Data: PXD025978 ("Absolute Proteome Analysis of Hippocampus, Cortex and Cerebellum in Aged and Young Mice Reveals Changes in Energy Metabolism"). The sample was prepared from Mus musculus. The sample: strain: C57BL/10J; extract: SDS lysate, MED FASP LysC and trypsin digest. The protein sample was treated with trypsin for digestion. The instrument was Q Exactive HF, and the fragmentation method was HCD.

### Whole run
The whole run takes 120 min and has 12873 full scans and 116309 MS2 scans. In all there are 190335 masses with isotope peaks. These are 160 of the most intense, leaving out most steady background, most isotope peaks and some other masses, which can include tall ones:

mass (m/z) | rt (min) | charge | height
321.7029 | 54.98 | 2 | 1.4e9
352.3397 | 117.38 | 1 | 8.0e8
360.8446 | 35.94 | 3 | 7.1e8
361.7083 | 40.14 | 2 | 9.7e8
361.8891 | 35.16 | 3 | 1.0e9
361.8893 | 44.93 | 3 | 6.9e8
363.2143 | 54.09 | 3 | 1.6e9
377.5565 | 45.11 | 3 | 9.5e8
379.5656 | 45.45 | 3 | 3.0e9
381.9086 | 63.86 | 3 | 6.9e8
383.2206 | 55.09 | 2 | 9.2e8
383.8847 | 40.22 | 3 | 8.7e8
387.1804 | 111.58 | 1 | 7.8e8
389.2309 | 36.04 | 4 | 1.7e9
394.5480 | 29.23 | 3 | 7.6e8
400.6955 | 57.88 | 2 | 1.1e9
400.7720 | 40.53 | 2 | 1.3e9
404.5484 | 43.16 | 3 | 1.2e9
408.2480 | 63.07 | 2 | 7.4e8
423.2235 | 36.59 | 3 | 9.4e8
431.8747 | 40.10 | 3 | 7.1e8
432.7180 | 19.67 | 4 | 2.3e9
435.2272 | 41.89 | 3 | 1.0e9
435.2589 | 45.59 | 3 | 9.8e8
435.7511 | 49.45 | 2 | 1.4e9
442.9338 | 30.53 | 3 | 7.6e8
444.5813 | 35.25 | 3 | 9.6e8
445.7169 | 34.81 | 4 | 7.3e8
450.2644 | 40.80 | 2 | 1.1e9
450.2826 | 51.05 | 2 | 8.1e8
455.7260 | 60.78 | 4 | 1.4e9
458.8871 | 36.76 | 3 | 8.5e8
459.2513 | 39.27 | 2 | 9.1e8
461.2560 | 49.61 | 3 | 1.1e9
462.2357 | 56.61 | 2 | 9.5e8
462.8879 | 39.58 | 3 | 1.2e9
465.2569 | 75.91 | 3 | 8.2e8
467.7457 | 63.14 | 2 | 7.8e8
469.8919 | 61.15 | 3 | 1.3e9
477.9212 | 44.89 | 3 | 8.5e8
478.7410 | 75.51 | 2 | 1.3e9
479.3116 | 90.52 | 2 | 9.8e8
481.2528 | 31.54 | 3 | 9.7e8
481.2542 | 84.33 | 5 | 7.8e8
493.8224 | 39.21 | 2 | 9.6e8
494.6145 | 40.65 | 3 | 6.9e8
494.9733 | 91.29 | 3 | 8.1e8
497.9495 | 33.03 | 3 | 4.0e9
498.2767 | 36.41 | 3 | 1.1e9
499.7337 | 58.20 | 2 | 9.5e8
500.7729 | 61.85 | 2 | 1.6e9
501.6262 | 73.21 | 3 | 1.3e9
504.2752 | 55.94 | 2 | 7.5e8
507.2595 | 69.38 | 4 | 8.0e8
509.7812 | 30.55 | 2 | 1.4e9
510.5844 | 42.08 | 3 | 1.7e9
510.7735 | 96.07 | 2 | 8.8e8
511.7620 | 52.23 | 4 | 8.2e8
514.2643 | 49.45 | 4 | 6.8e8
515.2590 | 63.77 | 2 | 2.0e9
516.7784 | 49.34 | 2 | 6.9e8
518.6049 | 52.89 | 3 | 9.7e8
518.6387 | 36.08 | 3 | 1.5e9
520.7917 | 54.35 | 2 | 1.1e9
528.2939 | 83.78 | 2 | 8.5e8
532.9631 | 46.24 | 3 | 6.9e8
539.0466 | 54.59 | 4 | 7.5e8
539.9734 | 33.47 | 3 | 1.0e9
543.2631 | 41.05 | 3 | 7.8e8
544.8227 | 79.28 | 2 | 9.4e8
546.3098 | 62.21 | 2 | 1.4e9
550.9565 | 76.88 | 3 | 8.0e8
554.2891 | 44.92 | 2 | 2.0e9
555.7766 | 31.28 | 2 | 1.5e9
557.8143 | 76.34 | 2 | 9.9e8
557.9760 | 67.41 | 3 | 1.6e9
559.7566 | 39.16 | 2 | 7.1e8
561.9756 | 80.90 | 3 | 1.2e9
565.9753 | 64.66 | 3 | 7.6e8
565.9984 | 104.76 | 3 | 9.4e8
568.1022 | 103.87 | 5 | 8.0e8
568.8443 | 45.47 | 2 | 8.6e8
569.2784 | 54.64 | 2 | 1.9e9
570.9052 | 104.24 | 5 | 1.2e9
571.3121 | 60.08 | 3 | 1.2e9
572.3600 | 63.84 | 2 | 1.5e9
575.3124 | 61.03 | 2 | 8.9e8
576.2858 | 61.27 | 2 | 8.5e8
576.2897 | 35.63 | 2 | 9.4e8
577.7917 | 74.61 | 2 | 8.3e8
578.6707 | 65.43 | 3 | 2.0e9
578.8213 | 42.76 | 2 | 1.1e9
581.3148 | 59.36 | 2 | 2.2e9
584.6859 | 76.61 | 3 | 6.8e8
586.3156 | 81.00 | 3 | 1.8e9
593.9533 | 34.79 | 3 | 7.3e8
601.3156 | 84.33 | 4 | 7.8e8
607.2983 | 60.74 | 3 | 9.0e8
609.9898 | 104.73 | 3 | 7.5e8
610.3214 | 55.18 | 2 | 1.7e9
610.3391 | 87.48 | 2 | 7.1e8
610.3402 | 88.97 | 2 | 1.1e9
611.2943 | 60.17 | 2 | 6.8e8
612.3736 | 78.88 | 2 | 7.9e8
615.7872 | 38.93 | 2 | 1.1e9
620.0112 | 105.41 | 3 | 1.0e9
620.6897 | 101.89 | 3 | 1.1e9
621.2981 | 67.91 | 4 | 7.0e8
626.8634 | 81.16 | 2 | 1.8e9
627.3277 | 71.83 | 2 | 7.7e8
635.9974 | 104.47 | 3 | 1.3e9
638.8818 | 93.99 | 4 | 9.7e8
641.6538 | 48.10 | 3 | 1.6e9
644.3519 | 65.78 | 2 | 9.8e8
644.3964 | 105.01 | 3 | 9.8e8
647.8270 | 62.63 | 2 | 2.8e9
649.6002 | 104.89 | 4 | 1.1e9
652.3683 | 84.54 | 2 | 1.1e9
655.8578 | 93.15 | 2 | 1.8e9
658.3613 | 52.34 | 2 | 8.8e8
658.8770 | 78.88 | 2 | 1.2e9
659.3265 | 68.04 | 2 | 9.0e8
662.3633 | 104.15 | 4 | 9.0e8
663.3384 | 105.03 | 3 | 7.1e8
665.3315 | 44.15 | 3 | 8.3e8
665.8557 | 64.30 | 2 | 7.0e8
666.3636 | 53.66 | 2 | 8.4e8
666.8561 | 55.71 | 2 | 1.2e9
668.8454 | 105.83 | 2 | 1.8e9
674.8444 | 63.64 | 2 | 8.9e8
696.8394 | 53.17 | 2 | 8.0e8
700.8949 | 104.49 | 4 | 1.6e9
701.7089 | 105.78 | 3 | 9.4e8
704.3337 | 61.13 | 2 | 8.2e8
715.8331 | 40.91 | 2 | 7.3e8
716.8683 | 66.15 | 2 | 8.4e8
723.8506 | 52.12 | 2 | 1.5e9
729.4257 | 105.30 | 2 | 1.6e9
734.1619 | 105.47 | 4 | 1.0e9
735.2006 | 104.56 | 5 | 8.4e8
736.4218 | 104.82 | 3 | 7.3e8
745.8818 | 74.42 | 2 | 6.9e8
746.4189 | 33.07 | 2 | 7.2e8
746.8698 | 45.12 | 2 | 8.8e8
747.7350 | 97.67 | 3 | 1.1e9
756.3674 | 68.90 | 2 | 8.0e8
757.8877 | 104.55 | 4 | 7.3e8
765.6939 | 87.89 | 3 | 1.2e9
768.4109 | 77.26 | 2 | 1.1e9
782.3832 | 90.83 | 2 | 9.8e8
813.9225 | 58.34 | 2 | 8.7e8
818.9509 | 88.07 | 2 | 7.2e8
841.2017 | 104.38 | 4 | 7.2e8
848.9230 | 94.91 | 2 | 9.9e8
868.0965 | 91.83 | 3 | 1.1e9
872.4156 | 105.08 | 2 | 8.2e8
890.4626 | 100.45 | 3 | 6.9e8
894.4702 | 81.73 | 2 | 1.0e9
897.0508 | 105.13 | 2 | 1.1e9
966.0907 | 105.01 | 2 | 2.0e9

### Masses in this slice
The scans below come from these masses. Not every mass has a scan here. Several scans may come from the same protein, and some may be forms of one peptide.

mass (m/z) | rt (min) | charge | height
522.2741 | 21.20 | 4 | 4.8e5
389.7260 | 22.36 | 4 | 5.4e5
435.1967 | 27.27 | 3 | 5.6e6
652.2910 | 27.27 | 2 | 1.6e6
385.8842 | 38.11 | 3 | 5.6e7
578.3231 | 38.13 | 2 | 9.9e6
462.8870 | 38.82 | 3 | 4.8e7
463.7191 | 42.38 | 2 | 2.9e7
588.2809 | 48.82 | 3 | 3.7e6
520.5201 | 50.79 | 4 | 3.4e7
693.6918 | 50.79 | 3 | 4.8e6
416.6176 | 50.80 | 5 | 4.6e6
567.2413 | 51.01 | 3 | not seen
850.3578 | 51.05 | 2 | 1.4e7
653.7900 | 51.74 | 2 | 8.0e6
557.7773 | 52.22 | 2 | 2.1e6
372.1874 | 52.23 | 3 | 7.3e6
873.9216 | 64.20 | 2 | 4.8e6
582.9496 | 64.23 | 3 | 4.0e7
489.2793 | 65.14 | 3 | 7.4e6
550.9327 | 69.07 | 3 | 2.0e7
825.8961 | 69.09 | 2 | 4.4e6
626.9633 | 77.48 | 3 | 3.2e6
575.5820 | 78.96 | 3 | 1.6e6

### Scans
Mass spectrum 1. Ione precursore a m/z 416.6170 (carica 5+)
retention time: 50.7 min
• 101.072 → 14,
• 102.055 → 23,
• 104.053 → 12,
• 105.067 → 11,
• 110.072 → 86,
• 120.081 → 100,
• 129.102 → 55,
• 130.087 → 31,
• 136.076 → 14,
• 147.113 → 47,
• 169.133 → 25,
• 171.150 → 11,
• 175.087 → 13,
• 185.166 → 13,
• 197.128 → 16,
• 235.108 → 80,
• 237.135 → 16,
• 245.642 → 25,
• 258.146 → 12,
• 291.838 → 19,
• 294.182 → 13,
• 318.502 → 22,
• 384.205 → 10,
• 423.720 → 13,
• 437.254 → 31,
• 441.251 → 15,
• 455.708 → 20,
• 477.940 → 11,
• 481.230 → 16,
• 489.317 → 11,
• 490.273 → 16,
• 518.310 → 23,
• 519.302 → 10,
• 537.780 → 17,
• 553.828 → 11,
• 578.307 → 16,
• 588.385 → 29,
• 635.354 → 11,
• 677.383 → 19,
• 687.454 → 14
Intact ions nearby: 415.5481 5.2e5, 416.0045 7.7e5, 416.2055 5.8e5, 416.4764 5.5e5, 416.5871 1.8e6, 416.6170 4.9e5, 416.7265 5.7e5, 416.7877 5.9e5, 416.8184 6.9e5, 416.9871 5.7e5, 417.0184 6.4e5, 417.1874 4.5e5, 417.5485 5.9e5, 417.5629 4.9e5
Peptide call: DFASCHLAQAPNHVVVSRK, 90%
Fragment assignments:
147.113 y1
489.317 y4
588.385 y5
687.454 y6
518.310 y9++
553.828 y10++
519.302 y14+++
129.102 y1-H2O
130.087 y1-NH3
235.108 a2
237.135 int HV
101.072 Imm-Q
110.072 Imm-H
120.081 Imm-F

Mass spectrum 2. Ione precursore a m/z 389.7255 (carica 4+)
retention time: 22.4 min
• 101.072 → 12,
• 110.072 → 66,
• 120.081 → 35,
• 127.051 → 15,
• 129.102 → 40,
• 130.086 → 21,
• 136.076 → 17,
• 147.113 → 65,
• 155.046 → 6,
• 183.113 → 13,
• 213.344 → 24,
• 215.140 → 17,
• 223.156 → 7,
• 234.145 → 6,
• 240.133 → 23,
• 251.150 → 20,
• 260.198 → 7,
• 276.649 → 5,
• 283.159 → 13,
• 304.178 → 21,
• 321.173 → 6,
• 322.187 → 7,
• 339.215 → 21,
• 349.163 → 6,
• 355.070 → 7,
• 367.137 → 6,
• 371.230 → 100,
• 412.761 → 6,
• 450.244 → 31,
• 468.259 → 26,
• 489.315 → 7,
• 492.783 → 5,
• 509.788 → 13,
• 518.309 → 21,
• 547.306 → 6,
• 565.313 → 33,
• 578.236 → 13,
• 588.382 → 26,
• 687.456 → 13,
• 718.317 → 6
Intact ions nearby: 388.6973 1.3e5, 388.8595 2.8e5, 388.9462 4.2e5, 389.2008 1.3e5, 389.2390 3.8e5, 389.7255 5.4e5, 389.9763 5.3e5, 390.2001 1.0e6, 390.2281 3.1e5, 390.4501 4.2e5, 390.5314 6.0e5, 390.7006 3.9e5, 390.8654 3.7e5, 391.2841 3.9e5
Relative to scan 1, the neutral mass is about 523.18 Da lighter. The peaks in common include that scan's y1, y4, y5, y6 and y9++.
Peptide call: HLAQAPNHVVVSRK, 99%
Fragment assignments:
147.113 y1
489.315 y4
588.382 y5
687.456 y6
412.761 y7++
518.309 y9++
251.150 b2
322.187 b3
450.244 b4
129.102 y1-H2O
130.086 y1-NH3
509.788 y9-NH3++
304.178 b3-H2O
223.156 a2
349.163 int PNH
101.072 Imm-Q
110.072 Imm-H

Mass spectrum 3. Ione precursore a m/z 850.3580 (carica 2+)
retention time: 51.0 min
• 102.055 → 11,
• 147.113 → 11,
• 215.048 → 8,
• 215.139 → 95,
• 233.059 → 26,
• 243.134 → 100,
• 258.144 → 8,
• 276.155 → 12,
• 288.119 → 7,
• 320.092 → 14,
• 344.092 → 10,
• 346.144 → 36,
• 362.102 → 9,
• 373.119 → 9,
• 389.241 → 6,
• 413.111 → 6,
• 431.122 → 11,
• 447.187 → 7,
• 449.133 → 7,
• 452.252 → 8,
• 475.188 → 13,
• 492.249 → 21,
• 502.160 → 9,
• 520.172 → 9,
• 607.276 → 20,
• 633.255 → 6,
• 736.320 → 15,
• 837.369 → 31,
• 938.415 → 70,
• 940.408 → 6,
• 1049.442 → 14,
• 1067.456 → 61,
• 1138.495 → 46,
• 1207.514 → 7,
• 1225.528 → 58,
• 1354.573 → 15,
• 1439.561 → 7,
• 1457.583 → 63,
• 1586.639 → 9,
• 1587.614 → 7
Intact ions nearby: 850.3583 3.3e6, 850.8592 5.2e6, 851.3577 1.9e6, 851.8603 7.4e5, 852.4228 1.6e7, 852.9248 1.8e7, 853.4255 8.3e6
Peptide call: IECESAETTEDCIEK, 99%
Fragment assignments:
147.113 y1
276.155 y2
389.241 y3
492.249 y4
607.276 y5
736.320 y6
837.369 y7
938.415 y8
1067.456 y9
1138.495 y10
1225.528 y11
1354.573 y12
1457.583 y13
1586.639 y14
243.134 b2
346.144 b3
475.188 b4
633.255 b6
258.144 y2-H2O
1049.442 y9-H2O
1207.514 y11-H2O
1439.561 y13-H2O
215.139 a2
215.048 int EC-H2O
233.059 int EC
288.119 int ESA
320.092 int CES
344.092 int ECE-H2O
362.102 int ECE
449.133 int ECES
102.055 Imm-E

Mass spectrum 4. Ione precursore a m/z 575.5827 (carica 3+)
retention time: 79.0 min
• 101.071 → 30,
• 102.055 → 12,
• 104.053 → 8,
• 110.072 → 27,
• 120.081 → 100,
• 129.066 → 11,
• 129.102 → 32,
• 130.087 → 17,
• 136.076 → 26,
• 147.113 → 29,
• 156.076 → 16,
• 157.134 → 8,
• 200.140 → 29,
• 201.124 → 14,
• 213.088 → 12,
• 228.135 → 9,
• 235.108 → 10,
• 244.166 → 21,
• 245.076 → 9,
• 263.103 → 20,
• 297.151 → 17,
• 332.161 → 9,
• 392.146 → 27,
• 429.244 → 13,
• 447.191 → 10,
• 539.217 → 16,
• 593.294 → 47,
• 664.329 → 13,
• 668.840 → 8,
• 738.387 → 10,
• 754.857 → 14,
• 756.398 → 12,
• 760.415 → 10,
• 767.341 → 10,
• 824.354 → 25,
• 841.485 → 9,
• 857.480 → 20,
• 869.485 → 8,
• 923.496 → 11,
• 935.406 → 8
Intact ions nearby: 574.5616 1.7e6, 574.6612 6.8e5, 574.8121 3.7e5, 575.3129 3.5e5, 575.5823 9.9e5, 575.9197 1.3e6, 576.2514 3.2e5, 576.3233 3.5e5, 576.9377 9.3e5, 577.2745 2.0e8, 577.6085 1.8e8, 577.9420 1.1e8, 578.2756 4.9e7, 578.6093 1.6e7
Peptide call: FDEFFSQGCAPGYEK, 99%
Fragment assignments:
147.113 y1
593.294 y5
297.151 y5++
664.329 y6
767.341 y7
263.103 b2
392.146 b3
539.217 b4
129.102 y1-H2O
130.087 y1-NH3
235.108 a2
245.076 int DE
447.191 int PGYE
101.071 Imm-Q
102.055 Imm-E
120.081 Imm-F
136.076 Imm-Y

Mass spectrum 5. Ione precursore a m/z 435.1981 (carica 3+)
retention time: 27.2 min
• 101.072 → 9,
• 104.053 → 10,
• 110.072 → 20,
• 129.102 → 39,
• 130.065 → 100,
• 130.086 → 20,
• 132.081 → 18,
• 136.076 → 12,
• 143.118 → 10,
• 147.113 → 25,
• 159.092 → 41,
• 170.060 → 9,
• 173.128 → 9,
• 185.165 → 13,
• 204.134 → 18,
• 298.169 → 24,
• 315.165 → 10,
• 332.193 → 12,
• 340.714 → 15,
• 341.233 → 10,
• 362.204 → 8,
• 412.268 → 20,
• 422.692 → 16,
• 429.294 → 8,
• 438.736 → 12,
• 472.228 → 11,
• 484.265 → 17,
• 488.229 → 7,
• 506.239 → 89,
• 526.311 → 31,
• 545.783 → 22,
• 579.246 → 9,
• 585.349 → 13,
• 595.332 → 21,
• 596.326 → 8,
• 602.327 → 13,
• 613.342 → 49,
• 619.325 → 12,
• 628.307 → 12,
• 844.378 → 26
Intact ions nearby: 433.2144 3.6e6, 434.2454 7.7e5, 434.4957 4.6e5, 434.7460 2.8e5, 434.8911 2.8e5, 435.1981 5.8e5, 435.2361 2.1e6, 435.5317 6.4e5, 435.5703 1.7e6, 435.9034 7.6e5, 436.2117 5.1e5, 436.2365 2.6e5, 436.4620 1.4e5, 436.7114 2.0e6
Peptide call: WCAVSEHENTK, 99%
Fragment assignments:
147.113 y1
362.204 y3
628.307 y5
844.378 y7
422.692 y7++
472.228 y8++
579.246 b10++
129.102 y1-H2O
130.086 y1-NH3
110.072 Imm-H
159.092 Imm-W

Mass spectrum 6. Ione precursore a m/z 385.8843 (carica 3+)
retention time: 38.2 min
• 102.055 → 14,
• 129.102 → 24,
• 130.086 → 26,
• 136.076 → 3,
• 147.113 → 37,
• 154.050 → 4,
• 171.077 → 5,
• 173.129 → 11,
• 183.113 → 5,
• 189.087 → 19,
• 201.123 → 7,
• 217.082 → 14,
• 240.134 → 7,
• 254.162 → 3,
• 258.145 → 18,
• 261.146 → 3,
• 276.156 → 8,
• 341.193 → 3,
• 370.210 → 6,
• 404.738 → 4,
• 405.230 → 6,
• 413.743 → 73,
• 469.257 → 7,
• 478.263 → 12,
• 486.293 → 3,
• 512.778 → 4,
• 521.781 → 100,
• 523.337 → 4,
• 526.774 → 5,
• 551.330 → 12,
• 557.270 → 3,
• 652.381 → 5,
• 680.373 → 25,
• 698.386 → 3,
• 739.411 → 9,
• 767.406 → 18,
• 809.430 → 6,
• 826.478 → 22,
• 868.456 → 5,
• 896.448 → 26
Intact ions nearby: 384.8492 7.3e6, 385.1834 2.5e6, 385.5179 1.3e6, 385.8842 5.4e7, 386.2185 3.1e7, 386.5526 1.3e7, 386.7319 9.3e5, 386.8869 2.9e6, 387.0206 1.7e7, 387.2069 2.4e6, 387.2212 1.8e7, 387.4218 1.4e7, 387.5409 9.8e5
Peptide call: LSEPRSPLEK, 99%
Fragment assignments:
147.113 y1
276.156 y2
486.293 y4
826.478 y7
413.743 y7++
478.263 y8++
521.781 y9++
201.123 b2
767.406 b7
129.102 y1-H2O
130.086 y1-NH3
258.145 y2-H2O
404.738 y7-H2O++
405.230 y7-NH3++
512.778 y9-H2O++
183.113 b2-H2O
173.129 a2
739.411 a7
189.087 int SE-CO
217.082 int SE
254.162 int PR
341.193 int PRS
551.330 int PRSPL
680.373 int PRSPLE
102.055 Imm-E

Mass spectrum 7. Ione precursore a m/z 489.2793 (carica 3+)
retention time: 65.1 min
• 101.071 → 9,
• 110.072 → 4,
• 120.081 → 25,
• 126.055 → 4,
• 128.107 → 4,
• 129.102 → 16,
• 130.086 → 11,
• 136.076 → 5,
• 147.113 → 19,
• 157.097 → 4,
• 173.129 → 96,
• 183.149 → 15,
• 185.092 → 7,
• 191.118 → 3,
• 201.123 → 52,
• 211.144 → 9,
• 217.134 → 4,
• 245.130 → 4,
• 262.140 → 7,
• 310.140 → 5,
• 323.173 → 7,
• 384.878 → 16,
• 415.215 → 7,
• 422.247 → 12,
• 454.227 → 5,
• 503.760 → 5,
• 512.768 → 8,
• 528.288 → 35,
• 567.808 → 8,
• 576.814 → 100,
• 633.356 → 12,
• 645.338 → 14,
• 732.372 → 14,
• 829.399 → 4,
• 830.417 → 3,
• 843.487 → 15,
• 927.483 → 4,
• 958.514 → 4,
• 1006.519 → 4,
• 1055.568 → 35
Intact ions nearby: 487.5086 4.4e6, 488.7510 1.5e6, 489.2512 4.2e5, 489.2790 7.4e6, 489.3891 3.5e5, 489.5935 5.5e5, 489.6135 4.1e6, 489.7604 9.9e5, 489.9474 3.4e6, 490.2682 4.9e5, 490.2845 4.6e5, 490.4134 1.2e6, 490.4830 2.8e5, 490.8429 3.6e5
Peptide call: TVLPPDGPRLACVK, 90%
Fragment assignments:
147.113 y1
843.487 y8
422.247 y8++
958.514 y9
1055.568 y10
528.288 y10++
576.814 y11++
384.878 y11+++
633.356 y12++
201.123 b2
129.102 y1-H2O
130.086 y1-NH3
567.808 y11-H2O++
173.129 a2
183.149 int LP-CO
211.144 int LP
310.140 int PPD

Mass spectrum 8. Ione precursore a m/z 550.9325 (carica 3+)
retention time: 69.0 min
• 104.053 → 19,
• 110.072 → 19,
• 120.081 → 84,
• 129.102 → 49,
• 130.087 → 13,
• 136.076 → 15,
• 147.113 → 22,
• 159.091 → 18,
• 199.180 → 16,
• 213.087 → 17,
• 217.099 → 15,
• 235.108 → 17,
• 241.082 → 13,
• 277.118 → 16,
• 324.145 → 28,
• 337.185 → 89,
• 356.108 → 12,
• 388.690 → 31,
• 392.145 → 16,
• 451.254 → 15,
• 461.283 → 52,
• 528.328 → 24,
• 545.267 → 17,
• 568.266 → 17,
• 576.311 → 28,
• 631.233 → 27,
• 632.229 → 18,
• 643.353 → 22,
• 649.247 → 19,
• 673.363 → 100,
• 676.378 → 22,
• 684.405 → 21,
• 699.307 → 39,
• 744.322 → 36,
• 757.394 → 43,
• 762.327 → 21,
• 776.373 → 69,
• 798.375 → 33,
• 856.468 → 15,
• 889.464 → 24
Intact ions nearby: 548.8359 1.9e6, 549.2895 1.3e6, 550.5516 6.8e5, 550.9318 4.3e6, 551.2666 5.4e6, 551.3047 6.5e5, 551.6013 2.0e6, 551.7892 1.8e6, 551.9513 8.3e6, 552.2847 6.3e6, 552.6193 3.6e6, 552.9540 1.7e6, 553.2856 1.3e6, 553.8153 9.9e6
Peptide call: QEDFELLCPDGTRK, 99%
Fragment assignments:
147.113 y1
461.283 y4
576.311 y5
673.363 y6
337.185 y6++
776.373 y7
388.690 y7++
889.464 y8
649.247 b5
762.327 b6
129.102 y1-H2O
130.087 y1-NH3
241.082 b2-NH3
356.108 b3-NH3
631.233 b5-H2O
744.322 b6-H2O
213.087 int PD
217.099 int LC
277.118 int FE
392.145 int EDF
120.081 Imm-F

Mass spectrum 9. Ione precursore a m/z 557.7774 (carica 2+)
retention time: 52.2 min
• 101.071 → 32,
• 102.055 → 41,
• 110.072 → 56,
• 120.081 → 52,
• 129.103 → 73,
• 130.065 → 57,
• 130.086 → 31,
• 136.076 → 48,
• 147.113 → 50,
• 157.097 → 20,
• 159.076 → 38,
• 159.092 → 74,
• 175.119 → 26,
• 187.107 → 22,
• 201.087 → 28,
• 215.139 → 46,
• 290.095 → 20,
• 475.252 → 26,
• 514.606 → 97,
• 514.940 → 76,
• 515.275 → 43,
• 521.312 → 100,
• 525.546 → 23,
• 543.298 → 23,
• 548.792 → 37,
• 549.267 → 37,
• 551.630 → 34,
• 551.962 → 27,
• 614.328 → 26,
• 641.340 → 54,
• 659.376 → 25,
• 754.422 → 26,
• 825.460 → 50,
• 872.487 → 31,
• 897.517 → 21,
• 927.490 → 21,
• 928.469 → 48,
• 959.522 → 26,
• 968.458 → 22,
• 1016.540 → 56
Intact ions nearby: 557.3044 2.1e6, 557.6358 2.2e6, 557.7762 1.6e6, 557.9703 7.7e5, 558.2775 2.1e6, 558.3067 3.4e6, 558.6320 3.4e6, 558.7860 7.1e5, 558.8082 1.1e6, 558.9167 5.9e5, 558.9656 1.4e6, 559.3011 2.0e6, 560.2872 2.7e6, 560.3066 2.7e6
Peptide call: WCALSHLER, 99%
Fragment assignments:
175.119 y1
641.340 y5
754.422 y6
825.460 y7
928.469 y8
290.095 b2
549.267 parent-NH3++
102.055 Imm-E
110.072 Imm-H
159.092 Imm-W

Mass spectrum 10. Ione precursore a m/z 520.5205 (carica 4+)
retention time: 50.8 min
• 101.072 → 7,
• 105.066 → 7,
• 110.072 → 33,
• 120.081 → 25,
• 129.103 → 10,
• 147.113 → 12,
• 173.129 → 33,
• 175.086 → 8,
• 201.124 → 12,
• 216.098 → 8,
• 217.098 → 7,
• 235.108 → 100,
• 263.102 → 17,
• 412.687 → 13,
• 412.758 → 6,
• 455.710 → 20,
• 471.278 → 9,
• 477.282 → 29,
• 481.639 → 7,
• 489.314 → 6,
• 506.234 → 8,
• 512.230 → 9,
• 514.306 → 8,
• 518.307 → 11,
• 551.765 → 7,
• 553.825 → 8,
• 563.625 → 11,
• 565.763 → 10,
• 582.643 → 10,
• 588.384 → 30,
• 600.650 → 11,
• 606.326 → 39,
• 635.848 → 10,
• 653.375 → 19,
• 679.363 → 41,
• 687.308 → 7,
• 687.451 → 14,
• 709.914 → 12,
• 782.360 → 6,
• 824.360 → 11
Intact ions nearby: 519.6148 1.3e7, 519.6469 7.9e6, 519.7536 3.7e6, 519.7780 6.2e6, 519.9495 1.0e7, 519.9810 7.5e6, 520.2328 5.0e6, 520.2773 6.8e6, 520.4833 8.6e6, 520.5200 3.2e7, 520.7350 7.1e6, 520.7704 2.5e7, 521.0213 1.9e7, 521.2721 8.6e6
The same neutral mass as scan 1, at another charge and at about the same time. Recurring here: scan 1's y1, y4, y5, y6, y9++ and y10++.
Peptide call: DFASCHLAQAPNHVVVSRK, 99%
Fragment assignments:
147.113 y1
489.314 y4
588.384 y5
687.451 y6
412.758 y7++
518.307 y9++
553.825 y10++
653.375 y12++
709.914 y13++
582.643 y16+++
606.326 y17+++
263.102 b2
129.103 y1-H2O
235.108 a2
101.072 Imm-Q
110.072 Imm-H
120.081 Imm-F

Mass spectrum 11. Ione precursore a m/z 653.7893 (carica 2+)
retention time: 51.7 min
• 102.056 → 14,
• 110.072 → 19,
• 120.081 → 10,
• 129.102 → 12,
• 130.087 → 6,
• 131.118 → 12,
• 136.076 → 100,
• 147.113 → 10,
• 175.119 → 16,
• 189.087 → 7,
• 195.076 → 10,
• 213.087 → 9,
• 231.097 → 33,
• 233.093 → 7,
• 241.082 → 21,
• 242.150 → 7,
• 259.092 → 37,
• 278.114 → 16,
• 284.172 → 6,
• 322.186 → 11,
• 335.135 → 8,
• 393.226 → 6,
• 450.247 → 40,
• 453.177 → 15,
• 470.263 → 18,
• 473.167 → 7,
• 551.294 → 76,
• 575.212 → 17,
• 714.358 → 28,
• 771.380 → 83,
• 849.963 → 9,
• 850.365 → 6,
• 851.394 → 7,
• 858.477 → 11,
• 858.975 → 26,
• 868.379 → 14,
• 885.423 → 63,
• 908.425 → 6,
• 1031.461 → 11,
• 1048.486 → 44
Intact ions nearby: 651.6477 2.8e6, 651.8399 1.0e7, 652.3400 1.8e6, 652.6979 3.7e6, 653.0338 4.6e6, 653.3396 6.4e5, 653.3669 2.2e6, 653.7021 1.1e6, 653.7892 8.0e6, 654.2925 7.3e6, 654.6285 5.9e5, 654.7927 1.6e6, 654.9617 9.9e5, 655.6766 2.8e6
Peptide call: EEYNGYTGAFR, 99%
Fragment assignments:
175.119 y1
322.186 y2
393.226 y3
450.247 y4
551.294 y5
714.358 y6
771.380 y7
885.423 y8
1048.486 y9
259.092 b2
1031.461 y9-NH3
241.082 b2-H2O
575.212 b5-H2O
102.056 a1
231.097 a2
278.114 int YN
335.135 int YNG
120.081 Imm-F
136.076 Imm-Y

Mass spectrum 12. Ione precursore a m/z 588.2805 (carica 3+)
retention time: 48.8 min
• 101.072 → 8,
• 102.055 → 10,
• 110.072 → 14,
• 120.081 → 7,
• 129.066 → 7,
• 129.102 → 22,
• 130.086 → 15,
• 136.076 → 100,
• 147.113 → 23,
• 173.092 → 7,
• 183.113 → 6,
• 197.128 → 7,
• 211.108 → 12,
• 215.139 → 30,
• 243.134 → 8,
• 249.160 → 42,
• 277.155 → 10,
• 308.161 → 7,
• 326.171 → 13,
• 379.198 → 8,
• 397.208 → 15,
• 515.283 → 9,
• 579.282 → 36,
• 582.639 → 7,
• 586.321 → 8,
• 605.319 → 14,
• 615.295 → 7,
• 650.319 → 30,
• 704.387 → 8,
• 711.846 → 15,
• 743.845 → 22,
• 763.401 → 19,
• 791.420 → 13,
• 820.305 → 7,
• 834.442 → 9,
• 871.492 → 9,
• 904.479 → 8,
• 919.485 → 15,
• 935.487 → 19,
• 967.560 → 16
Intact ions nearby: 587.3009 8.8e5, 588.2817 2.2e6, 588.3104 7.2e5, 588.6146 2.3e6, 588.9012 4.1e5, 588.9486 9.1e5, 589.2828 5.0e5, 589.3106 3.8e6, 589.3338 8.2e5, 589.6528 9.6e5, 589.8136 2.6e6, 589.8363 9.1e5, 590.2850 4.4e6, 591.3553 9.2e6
Peptide call: YLGAEYM(ox)QSVGNMRK, 99%
Fragment assignments:
147.113 y1
605.319 y5
704.387 y6
791.420 y7
919.485 y8
615.295 y10++
743.845 y13++
277.155 b2
129.102 y1-H2O
130.086 y1-NH3
711.846 y13-CH4SO++
249.160 a2
129.066 int GA
101.072 Imm-Q
102.055 Imm-E
136.076 Imm-Y

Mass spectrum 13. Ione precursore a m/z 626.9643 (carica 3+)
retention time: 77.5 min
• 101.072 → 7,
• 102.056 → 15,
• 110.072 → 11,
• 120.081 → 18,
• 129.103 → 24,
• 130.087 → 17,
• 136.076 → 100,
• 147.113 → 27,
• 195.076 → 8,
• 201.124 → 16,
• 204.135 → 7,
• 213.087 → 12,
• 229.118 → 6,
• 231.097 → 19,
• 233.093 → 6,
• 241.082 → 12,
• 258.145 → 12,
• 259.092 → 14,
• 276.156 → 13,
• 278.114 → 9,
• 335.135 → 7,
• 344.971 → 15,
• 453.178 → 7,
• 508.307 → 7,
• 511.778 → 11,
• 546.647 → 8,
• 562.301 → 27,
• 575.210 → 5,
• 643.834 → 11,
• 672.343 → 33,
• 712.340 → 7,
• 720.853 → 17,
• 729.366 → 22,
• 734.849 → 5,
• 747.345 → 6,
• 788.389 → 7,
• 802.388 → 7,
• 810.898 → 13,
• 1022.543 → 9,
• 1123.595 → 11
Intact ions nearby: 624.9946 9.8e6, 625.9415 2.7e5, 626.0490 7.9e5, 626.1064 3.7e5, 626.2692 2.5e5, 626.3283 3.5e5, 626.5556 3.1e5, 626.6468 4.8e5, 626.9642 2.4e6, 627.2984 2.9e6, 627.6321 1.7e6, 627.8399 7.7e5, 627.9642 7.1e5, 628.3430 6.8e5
Against scan 11, this peptide measures about 572.31 Da heavier. The peaks in common include scan 11's b2. Moved by the same mass: that scan's y4 to 1022.543 (y9 here), y5 to 1123.595 (y10 here).
Peptide call: EEYNGYTGAFRCLVEK, 99%
Fragment assignments:
147.113 y1
276.156 y2
1022.543 y9
511.778 y9++
1123.595 y10
562.301 y10++
643.834 y11++
672.343 y12++
729.366 y13++
810.898 y14++
259.092 b2
129.103 y1-H2O
130.087 y1-NH3
258.145 y2-H2O
720.853 y13-NH3++
802.388 y14-NH3++
241.082 b2-H2O
575.210 b5-H2O
102.056 a1
231.097 a2
201.124 int VE-CO
229.118 int VE
278.114 int YN
335.135 int YNG
120.081 Imm-F
136.076 Imm-Y

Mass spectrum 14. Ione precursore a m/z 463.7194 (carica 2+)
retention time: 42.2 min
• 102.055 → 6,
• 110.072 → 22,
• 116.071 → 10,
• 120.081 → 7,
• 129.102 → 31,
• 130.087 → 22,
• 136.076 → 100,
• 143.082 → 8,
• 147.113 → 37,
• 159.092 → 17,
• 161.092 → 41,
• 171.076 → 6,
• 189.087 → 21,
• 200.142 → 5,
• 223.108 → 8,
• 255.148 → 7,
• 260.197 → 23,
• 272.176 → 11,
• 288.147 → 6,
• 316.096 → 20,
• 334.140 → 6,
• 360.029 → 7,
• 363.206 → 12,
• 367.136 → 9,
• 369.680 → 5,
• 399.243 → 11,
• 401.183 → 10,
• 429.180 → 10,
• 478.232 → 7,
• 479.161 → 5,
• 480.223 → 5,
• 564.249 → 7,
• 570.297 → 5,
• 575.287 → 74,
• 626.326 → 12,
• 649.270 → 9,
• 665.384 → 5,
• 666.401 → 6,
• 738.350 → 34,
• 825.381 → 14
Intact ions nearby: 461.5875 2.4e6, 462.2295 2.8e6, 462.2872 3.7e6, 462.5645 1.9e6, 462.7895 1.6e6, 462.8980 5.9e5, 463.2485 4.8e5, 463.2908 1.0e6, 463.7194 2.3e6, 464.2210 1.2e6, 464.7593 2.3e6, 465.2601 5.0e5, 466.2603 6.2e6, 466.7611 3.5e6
Peptide call: TSYPDCIK, 99%
Fragment assignments:
147.113 y1
260.197 y2
363.206 y3
478.232 y4
575.287 y5
288.147 y5++
738.350 y6
369.680 y6++
825.381 y7
189.087 b2
129.102 y1-H2O
130.087 y1-NH3
171.076 b2-H2O
334.140 b3-H2O
161.092 a2
316.096 int PDC
429.180 int PDCI
479.161 int YPDC
136.076 Imm-Y

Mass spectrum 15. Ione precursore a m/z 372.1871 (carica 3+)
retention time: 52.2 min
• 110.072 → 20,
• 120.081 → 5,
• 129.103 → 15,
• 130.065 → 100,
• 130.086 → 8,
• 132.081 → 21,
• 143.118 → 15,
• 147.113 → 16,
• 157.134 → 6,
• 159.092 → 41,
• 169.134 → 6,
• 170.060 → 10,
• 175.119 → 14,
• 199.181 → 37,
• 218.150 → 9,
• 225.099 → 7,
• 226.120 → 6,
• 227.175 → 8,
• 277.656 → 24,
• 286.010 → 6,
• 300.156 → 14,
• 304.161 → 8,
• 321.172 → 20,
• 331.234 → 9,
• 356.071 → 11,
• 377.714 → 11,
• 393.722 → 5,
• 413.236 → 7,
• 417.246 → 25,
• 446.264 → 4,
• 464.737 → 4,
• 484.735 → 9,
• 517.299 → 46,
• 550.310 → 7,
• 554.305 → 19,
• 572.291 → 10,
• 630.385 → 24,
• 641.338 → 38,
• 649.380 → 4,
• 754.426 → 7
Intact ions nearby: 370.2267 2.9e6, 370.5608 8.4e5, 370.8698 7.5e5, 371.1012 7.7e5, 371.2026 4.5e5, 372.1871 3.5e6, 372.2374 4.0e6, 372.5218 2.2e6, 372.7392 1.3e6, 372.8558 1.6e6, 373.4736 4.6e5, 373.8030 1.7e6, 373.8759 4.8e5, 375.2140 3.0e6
The same neutral mass as scan 9, at another charge and at about the same time. Recurring here: that scan's y1, y5 and y6.
Peptide call: WCALSHLER, 99%
Fragment assignments:
175.119 y1
304.161 y2
417.246 y3
554.305 y4
277.656 y4++
641.338 y5
321.172 y5++
754.426 y6
377.714 y6++
413.236 y7++
464.737 y8++
110.072 Imm-H
159.092 Imm-W

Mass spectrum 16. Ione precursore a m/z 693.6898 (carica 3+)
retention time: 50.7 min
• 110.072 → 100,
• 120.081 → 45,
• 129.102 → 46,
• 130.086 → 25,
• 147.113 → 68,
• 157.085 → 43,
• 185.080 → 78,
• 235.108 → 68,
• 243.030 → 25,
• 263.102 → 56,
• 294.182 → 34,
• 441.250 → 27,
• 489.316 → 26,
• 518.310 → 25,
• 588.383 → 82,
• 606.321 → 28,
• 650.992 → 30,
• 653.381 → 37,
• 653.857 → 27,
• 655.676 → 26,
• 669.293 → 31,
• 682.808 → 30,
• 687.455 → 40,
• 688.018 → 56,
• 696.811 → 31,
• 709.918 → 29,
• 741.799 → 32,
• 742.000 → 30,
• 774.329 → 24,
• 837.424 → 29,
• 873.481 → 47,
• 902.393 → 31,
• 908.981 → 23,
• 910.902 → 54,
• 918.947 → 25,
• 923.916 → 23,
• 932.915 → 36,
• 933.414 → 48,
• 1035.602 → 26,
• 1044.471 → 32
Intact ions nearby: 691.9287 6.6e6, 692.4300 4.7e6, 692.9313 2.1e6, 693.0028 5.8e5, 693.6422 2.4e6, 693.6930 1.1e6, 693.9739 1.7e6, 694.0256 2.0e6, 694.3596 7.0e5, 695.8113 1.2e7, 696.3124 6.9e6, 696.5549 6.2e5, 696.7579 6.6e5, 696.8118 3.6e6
The same neutral mass as scan 1, at another charge and at about the same time. Recurring here: that scan's y1, y4, y5, y6 and y9++.
Peptide call: DFASCHLAQAPNHVVVSRK, 99%
Fragment assignments:
147.113 y1
489.316 y4
588.383 y5
687.455 y6
1035.602 y9
518.310 y9++
653.381 y12++
709.918 y13++
873.481 y16++
908.981 y17++
263.102 b2
774.329 b7
1044.471 b10
696.811 b13++
129.102 y1-H2O
130.086 y1-NH3
235.108 a2
688.018 parent-NH3+++
110.072 Imm-H
120.081 Imm-F

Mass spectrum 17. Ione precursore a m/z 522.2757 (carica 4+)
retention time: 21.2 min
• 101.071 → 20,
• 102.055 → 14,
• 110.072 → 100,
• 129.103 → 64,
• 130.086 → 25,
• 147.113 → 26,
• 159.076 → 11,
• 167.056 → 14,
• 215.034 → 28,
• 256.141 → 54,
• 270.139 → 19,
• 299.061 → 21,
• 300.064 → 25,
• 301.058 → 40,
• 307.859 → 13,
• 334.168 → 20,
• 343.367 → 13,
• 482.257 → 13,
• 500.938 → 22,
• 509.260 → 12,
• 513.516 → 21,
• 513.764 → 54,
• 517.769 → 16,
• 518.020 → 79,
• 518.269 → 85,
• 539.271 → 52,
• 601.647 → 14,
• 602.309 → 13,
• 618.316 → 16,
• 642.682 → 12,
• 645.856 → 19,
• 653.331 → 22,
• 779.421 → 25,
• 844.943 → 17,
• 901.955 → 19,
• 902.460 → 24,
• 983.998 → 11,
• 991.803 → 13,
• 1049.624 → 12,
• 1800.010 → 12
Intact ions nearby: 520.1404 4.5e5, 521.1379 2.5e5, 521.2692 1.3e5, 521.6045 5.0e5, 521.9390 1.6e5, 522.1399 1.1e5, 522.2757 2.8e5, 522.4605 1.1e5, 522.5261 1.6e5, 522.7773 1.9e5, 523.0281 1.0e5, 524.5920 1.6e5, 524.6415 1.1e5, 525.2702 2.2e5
Peptide call: ASRSHQELHRELLMNHK, 99%
Fragment assignments:
147.113 y1
645.856 y10++
159.076 b2
539.271 b5
270.139 b5++
334.168 b6++
482.257 b12+++
779.421 b13++
844.943 b14++
901.955 b15++
601.647 b15+++
129.103 y1-H2O
130.086 y1-NH3
517.769 parent-H2O++++
518.020 parent-NH3++++
509.260 int RSHQ
101.071 Imm-Q
102.055 Imm-E
110.072 Imm-H
518.269 parent-NH3++++ iso1
902.460 b15++ iso1

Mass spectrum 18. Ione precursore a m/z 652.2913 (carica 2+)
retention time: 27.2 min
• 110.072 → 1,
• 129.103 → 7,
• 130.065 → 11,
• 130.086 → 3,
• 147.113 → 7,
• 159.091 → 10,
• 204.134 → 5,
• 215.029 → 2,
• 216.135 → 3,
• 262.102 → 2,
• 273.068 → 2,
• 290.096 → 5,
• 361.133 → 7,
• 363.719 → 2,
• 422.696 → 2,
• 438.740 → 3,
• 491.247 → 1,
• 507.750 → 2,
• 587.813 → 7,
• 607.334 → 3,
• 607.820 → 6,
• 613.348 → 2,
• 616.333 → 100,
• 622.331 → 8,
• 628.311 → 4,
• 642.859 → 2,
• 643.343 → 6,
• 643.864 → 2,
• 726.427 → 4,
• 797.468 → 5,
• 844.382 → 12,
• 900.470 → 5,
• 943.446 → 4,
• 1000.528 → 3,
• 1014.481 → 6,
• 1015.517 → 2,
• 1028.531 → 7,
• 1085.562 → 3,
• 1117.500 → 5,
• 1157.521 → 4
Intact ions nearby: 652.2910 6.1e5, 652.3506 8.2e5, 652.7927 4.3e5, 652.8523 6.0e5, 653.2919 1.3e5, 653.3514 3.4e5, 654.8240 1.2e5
Same neutral mass as scan 5, in a different charge state and at about the same time. The peaks in common include that scan's y1, y5, y7 and y7++.
Peptide call: WCAVSEHENTK, 99%
Fragment assignments:
147.113 y1
491.247 y4
628.311 y5
844.382 y7
422.696 y7++
943.446 y8
1014.481 y9
507.750 y9++
1117.500 y10
290.096 b2
361.133 b3
129.103 y1-H2O
130.086 y1-NH3
262.102 a2
110.072 Imm-H
159.091 Imm-W

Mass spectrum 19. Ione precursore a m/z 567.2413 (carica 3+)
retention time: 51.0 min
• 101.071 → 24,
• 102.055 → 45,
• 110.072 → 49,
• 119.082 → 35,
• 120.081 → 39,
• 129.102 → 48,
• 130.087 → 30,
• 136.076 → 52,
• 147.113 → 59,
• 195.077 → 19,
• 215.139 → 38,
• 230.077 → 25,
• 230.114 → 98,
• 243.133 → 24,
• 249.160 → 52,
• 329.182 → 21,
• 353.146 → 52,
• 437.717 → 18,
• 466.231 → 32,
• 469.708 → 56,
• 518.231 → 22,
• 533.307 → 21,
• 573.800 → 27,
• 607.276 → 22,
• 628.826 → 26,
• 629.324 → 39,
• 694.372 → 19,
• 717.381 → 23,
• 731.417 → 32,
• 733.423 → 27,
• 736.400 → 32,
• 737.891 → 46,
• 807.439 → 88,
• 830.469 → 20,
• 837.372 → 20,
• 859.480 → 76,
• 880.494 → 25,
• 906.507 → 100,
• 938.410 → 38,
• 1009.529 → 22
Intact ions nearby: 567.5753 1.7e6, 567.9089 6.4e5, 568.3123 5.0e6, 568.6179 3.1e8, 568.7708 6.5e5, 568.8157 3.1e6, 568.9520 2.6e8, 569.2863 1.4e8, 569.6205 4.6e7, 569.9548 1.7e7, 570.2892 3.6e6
The same neutral mass as scan 3, at another charge and at about the same time. The peaks in common include scan 3's b2, y1, y5, y7 and y8.
Peptide call: IECESAETTEDCIEK, 90%
Fragment assignments:
147.113 y1
607.276 y5
837.372 y7
938.410 y8
469.708 y8++
243.133 b2
129.102 y1-H2O
130.087 y1-NH3
215.139 a2
102.055 Imm-E

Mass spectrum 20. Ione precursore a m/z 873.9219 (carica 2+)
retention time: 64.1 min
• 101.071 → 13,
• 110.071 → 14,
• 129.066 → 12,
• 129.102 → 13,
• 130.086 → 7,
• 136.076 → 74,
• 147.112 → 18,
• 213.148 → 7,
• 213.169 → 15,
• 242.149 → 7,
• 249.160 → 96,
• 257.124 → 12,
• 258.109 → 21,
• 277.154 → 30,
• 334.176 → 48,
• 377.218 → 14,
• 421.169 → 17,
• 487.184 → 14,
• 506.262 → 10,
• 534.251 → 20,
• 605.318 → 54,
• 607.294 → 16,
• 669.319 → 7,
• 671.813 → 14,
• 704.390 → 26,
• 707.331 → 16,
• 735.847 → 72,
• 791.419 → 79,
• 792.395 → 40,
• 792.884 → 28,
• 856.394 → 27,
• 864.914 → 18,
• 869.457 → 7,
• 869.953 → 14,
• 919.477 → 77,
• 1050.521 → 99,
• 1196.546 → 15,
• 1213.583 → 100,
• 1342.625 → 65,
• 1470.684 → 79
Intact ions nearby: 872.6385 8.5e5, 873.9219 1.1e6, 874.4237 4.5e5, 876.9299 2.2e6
Relative to scan 12, this peptide measures about 15.99 Da lighter. Shared peaks include that scan's b2, y1, y5, y6, y7 and y8. Moved by the same mass, divided by the ion's charge: that scan's y10++ to 607.294, y13++ to 735.847.
Peptide call: YLGAEYMQSVGNMRK, 99%
Fragment assignments:
147.112 y1
605.318 y5
704.390 y6
791.419 y7
919.477 y8
1050.521 y9
1213.583 y10
607.294 y10++
1342.625 y11
671.813 y11++
707.331 y12++
1470.684 y13
735.847 y13++
277.154 b2
334.176 b3
534.251 b5
129.102 y1-H2O
130.086 y1-NH3
1196.546 y10-NH3
249.160 a2
506.262 a5
864.914 parent-H2O++
129.066 int GA
242.149 int LGA
258.109 int GAE
421.169 int GAEY
101.071 Imm-Q
136.076 Imm-Y

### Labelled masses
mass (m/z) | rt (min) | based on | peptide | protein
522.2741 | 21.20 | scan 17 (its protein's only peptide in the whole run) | ASRSHQELHRELLMNHK | Fam107a (rests on one peptide)
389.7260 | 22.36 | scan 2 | HLAQAPNHVVVSRK | Tf
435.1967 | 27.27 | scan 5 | WCAVSEHENTK | Tf
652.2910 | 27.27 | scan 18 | WCAVSEHENTK | Tf
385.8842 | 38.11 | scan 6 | LSEPRSPLEK | Tf
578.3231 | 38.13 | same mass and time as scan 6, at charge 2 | LSEPRSPLEK | Tf
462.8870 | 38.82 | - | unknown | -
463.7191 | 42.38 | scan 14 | TSYPDCIK | Tf
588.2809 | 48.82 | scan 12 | YLGAEYM(ox)QSVGNMRK | Tf
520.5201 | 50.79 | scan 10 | DFASCHLAQAPNHVVVSRK | Tf
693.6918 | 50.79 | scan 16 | DFASCHLAQAPNHVVVSRK | Tf
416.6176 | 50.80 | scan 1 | DFASCHLAQAPNHVVVSRK | Tf
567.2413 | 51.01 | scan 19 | IECESAETTEDCIEK | Tf
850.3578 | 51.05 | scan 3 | IECESAETTEDCIEK | Tf
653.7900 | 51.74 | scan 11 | EEYNGYTGAFR | Tf
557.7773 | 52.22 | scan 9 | WCALSHLER | Tf
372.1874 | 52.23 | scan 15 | WCALSHLER | Tf
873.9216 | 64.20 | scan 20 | YLGAEYMQSVGNMRK | Tf
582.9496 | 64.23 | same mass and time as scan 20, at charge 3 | YLGAEYMQSVGNMRK | Tf
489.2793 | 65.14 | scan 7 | TVLPPDGPRLACVK | Tf
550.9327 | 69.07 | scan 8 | QEDFELLCPDGTRK | Tf
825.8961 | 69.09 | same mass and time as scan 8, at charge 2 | QEDFELLCPDGTRK | Tf
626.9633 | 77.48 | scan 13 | EEYNGYTGAFRCLVEK | Tf
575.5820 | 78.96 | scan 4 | FDEFFSQGCAPGYEK | Tf

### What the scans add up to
- Scans 1, 2, 3, 4, 5, 6, 7, 8, 9, 10, 11, 12, 13, 14, 15, 16, 18, 19 and 20: 13 peptides of Serotransferrin (Tf, Q921I1). These scans cover residues 27-37, 47-60, 62-69, 158-167, 362-370, 384-398, 498-512, 532-547, 576-589, 593-611 and 668-682 of its 697 residues.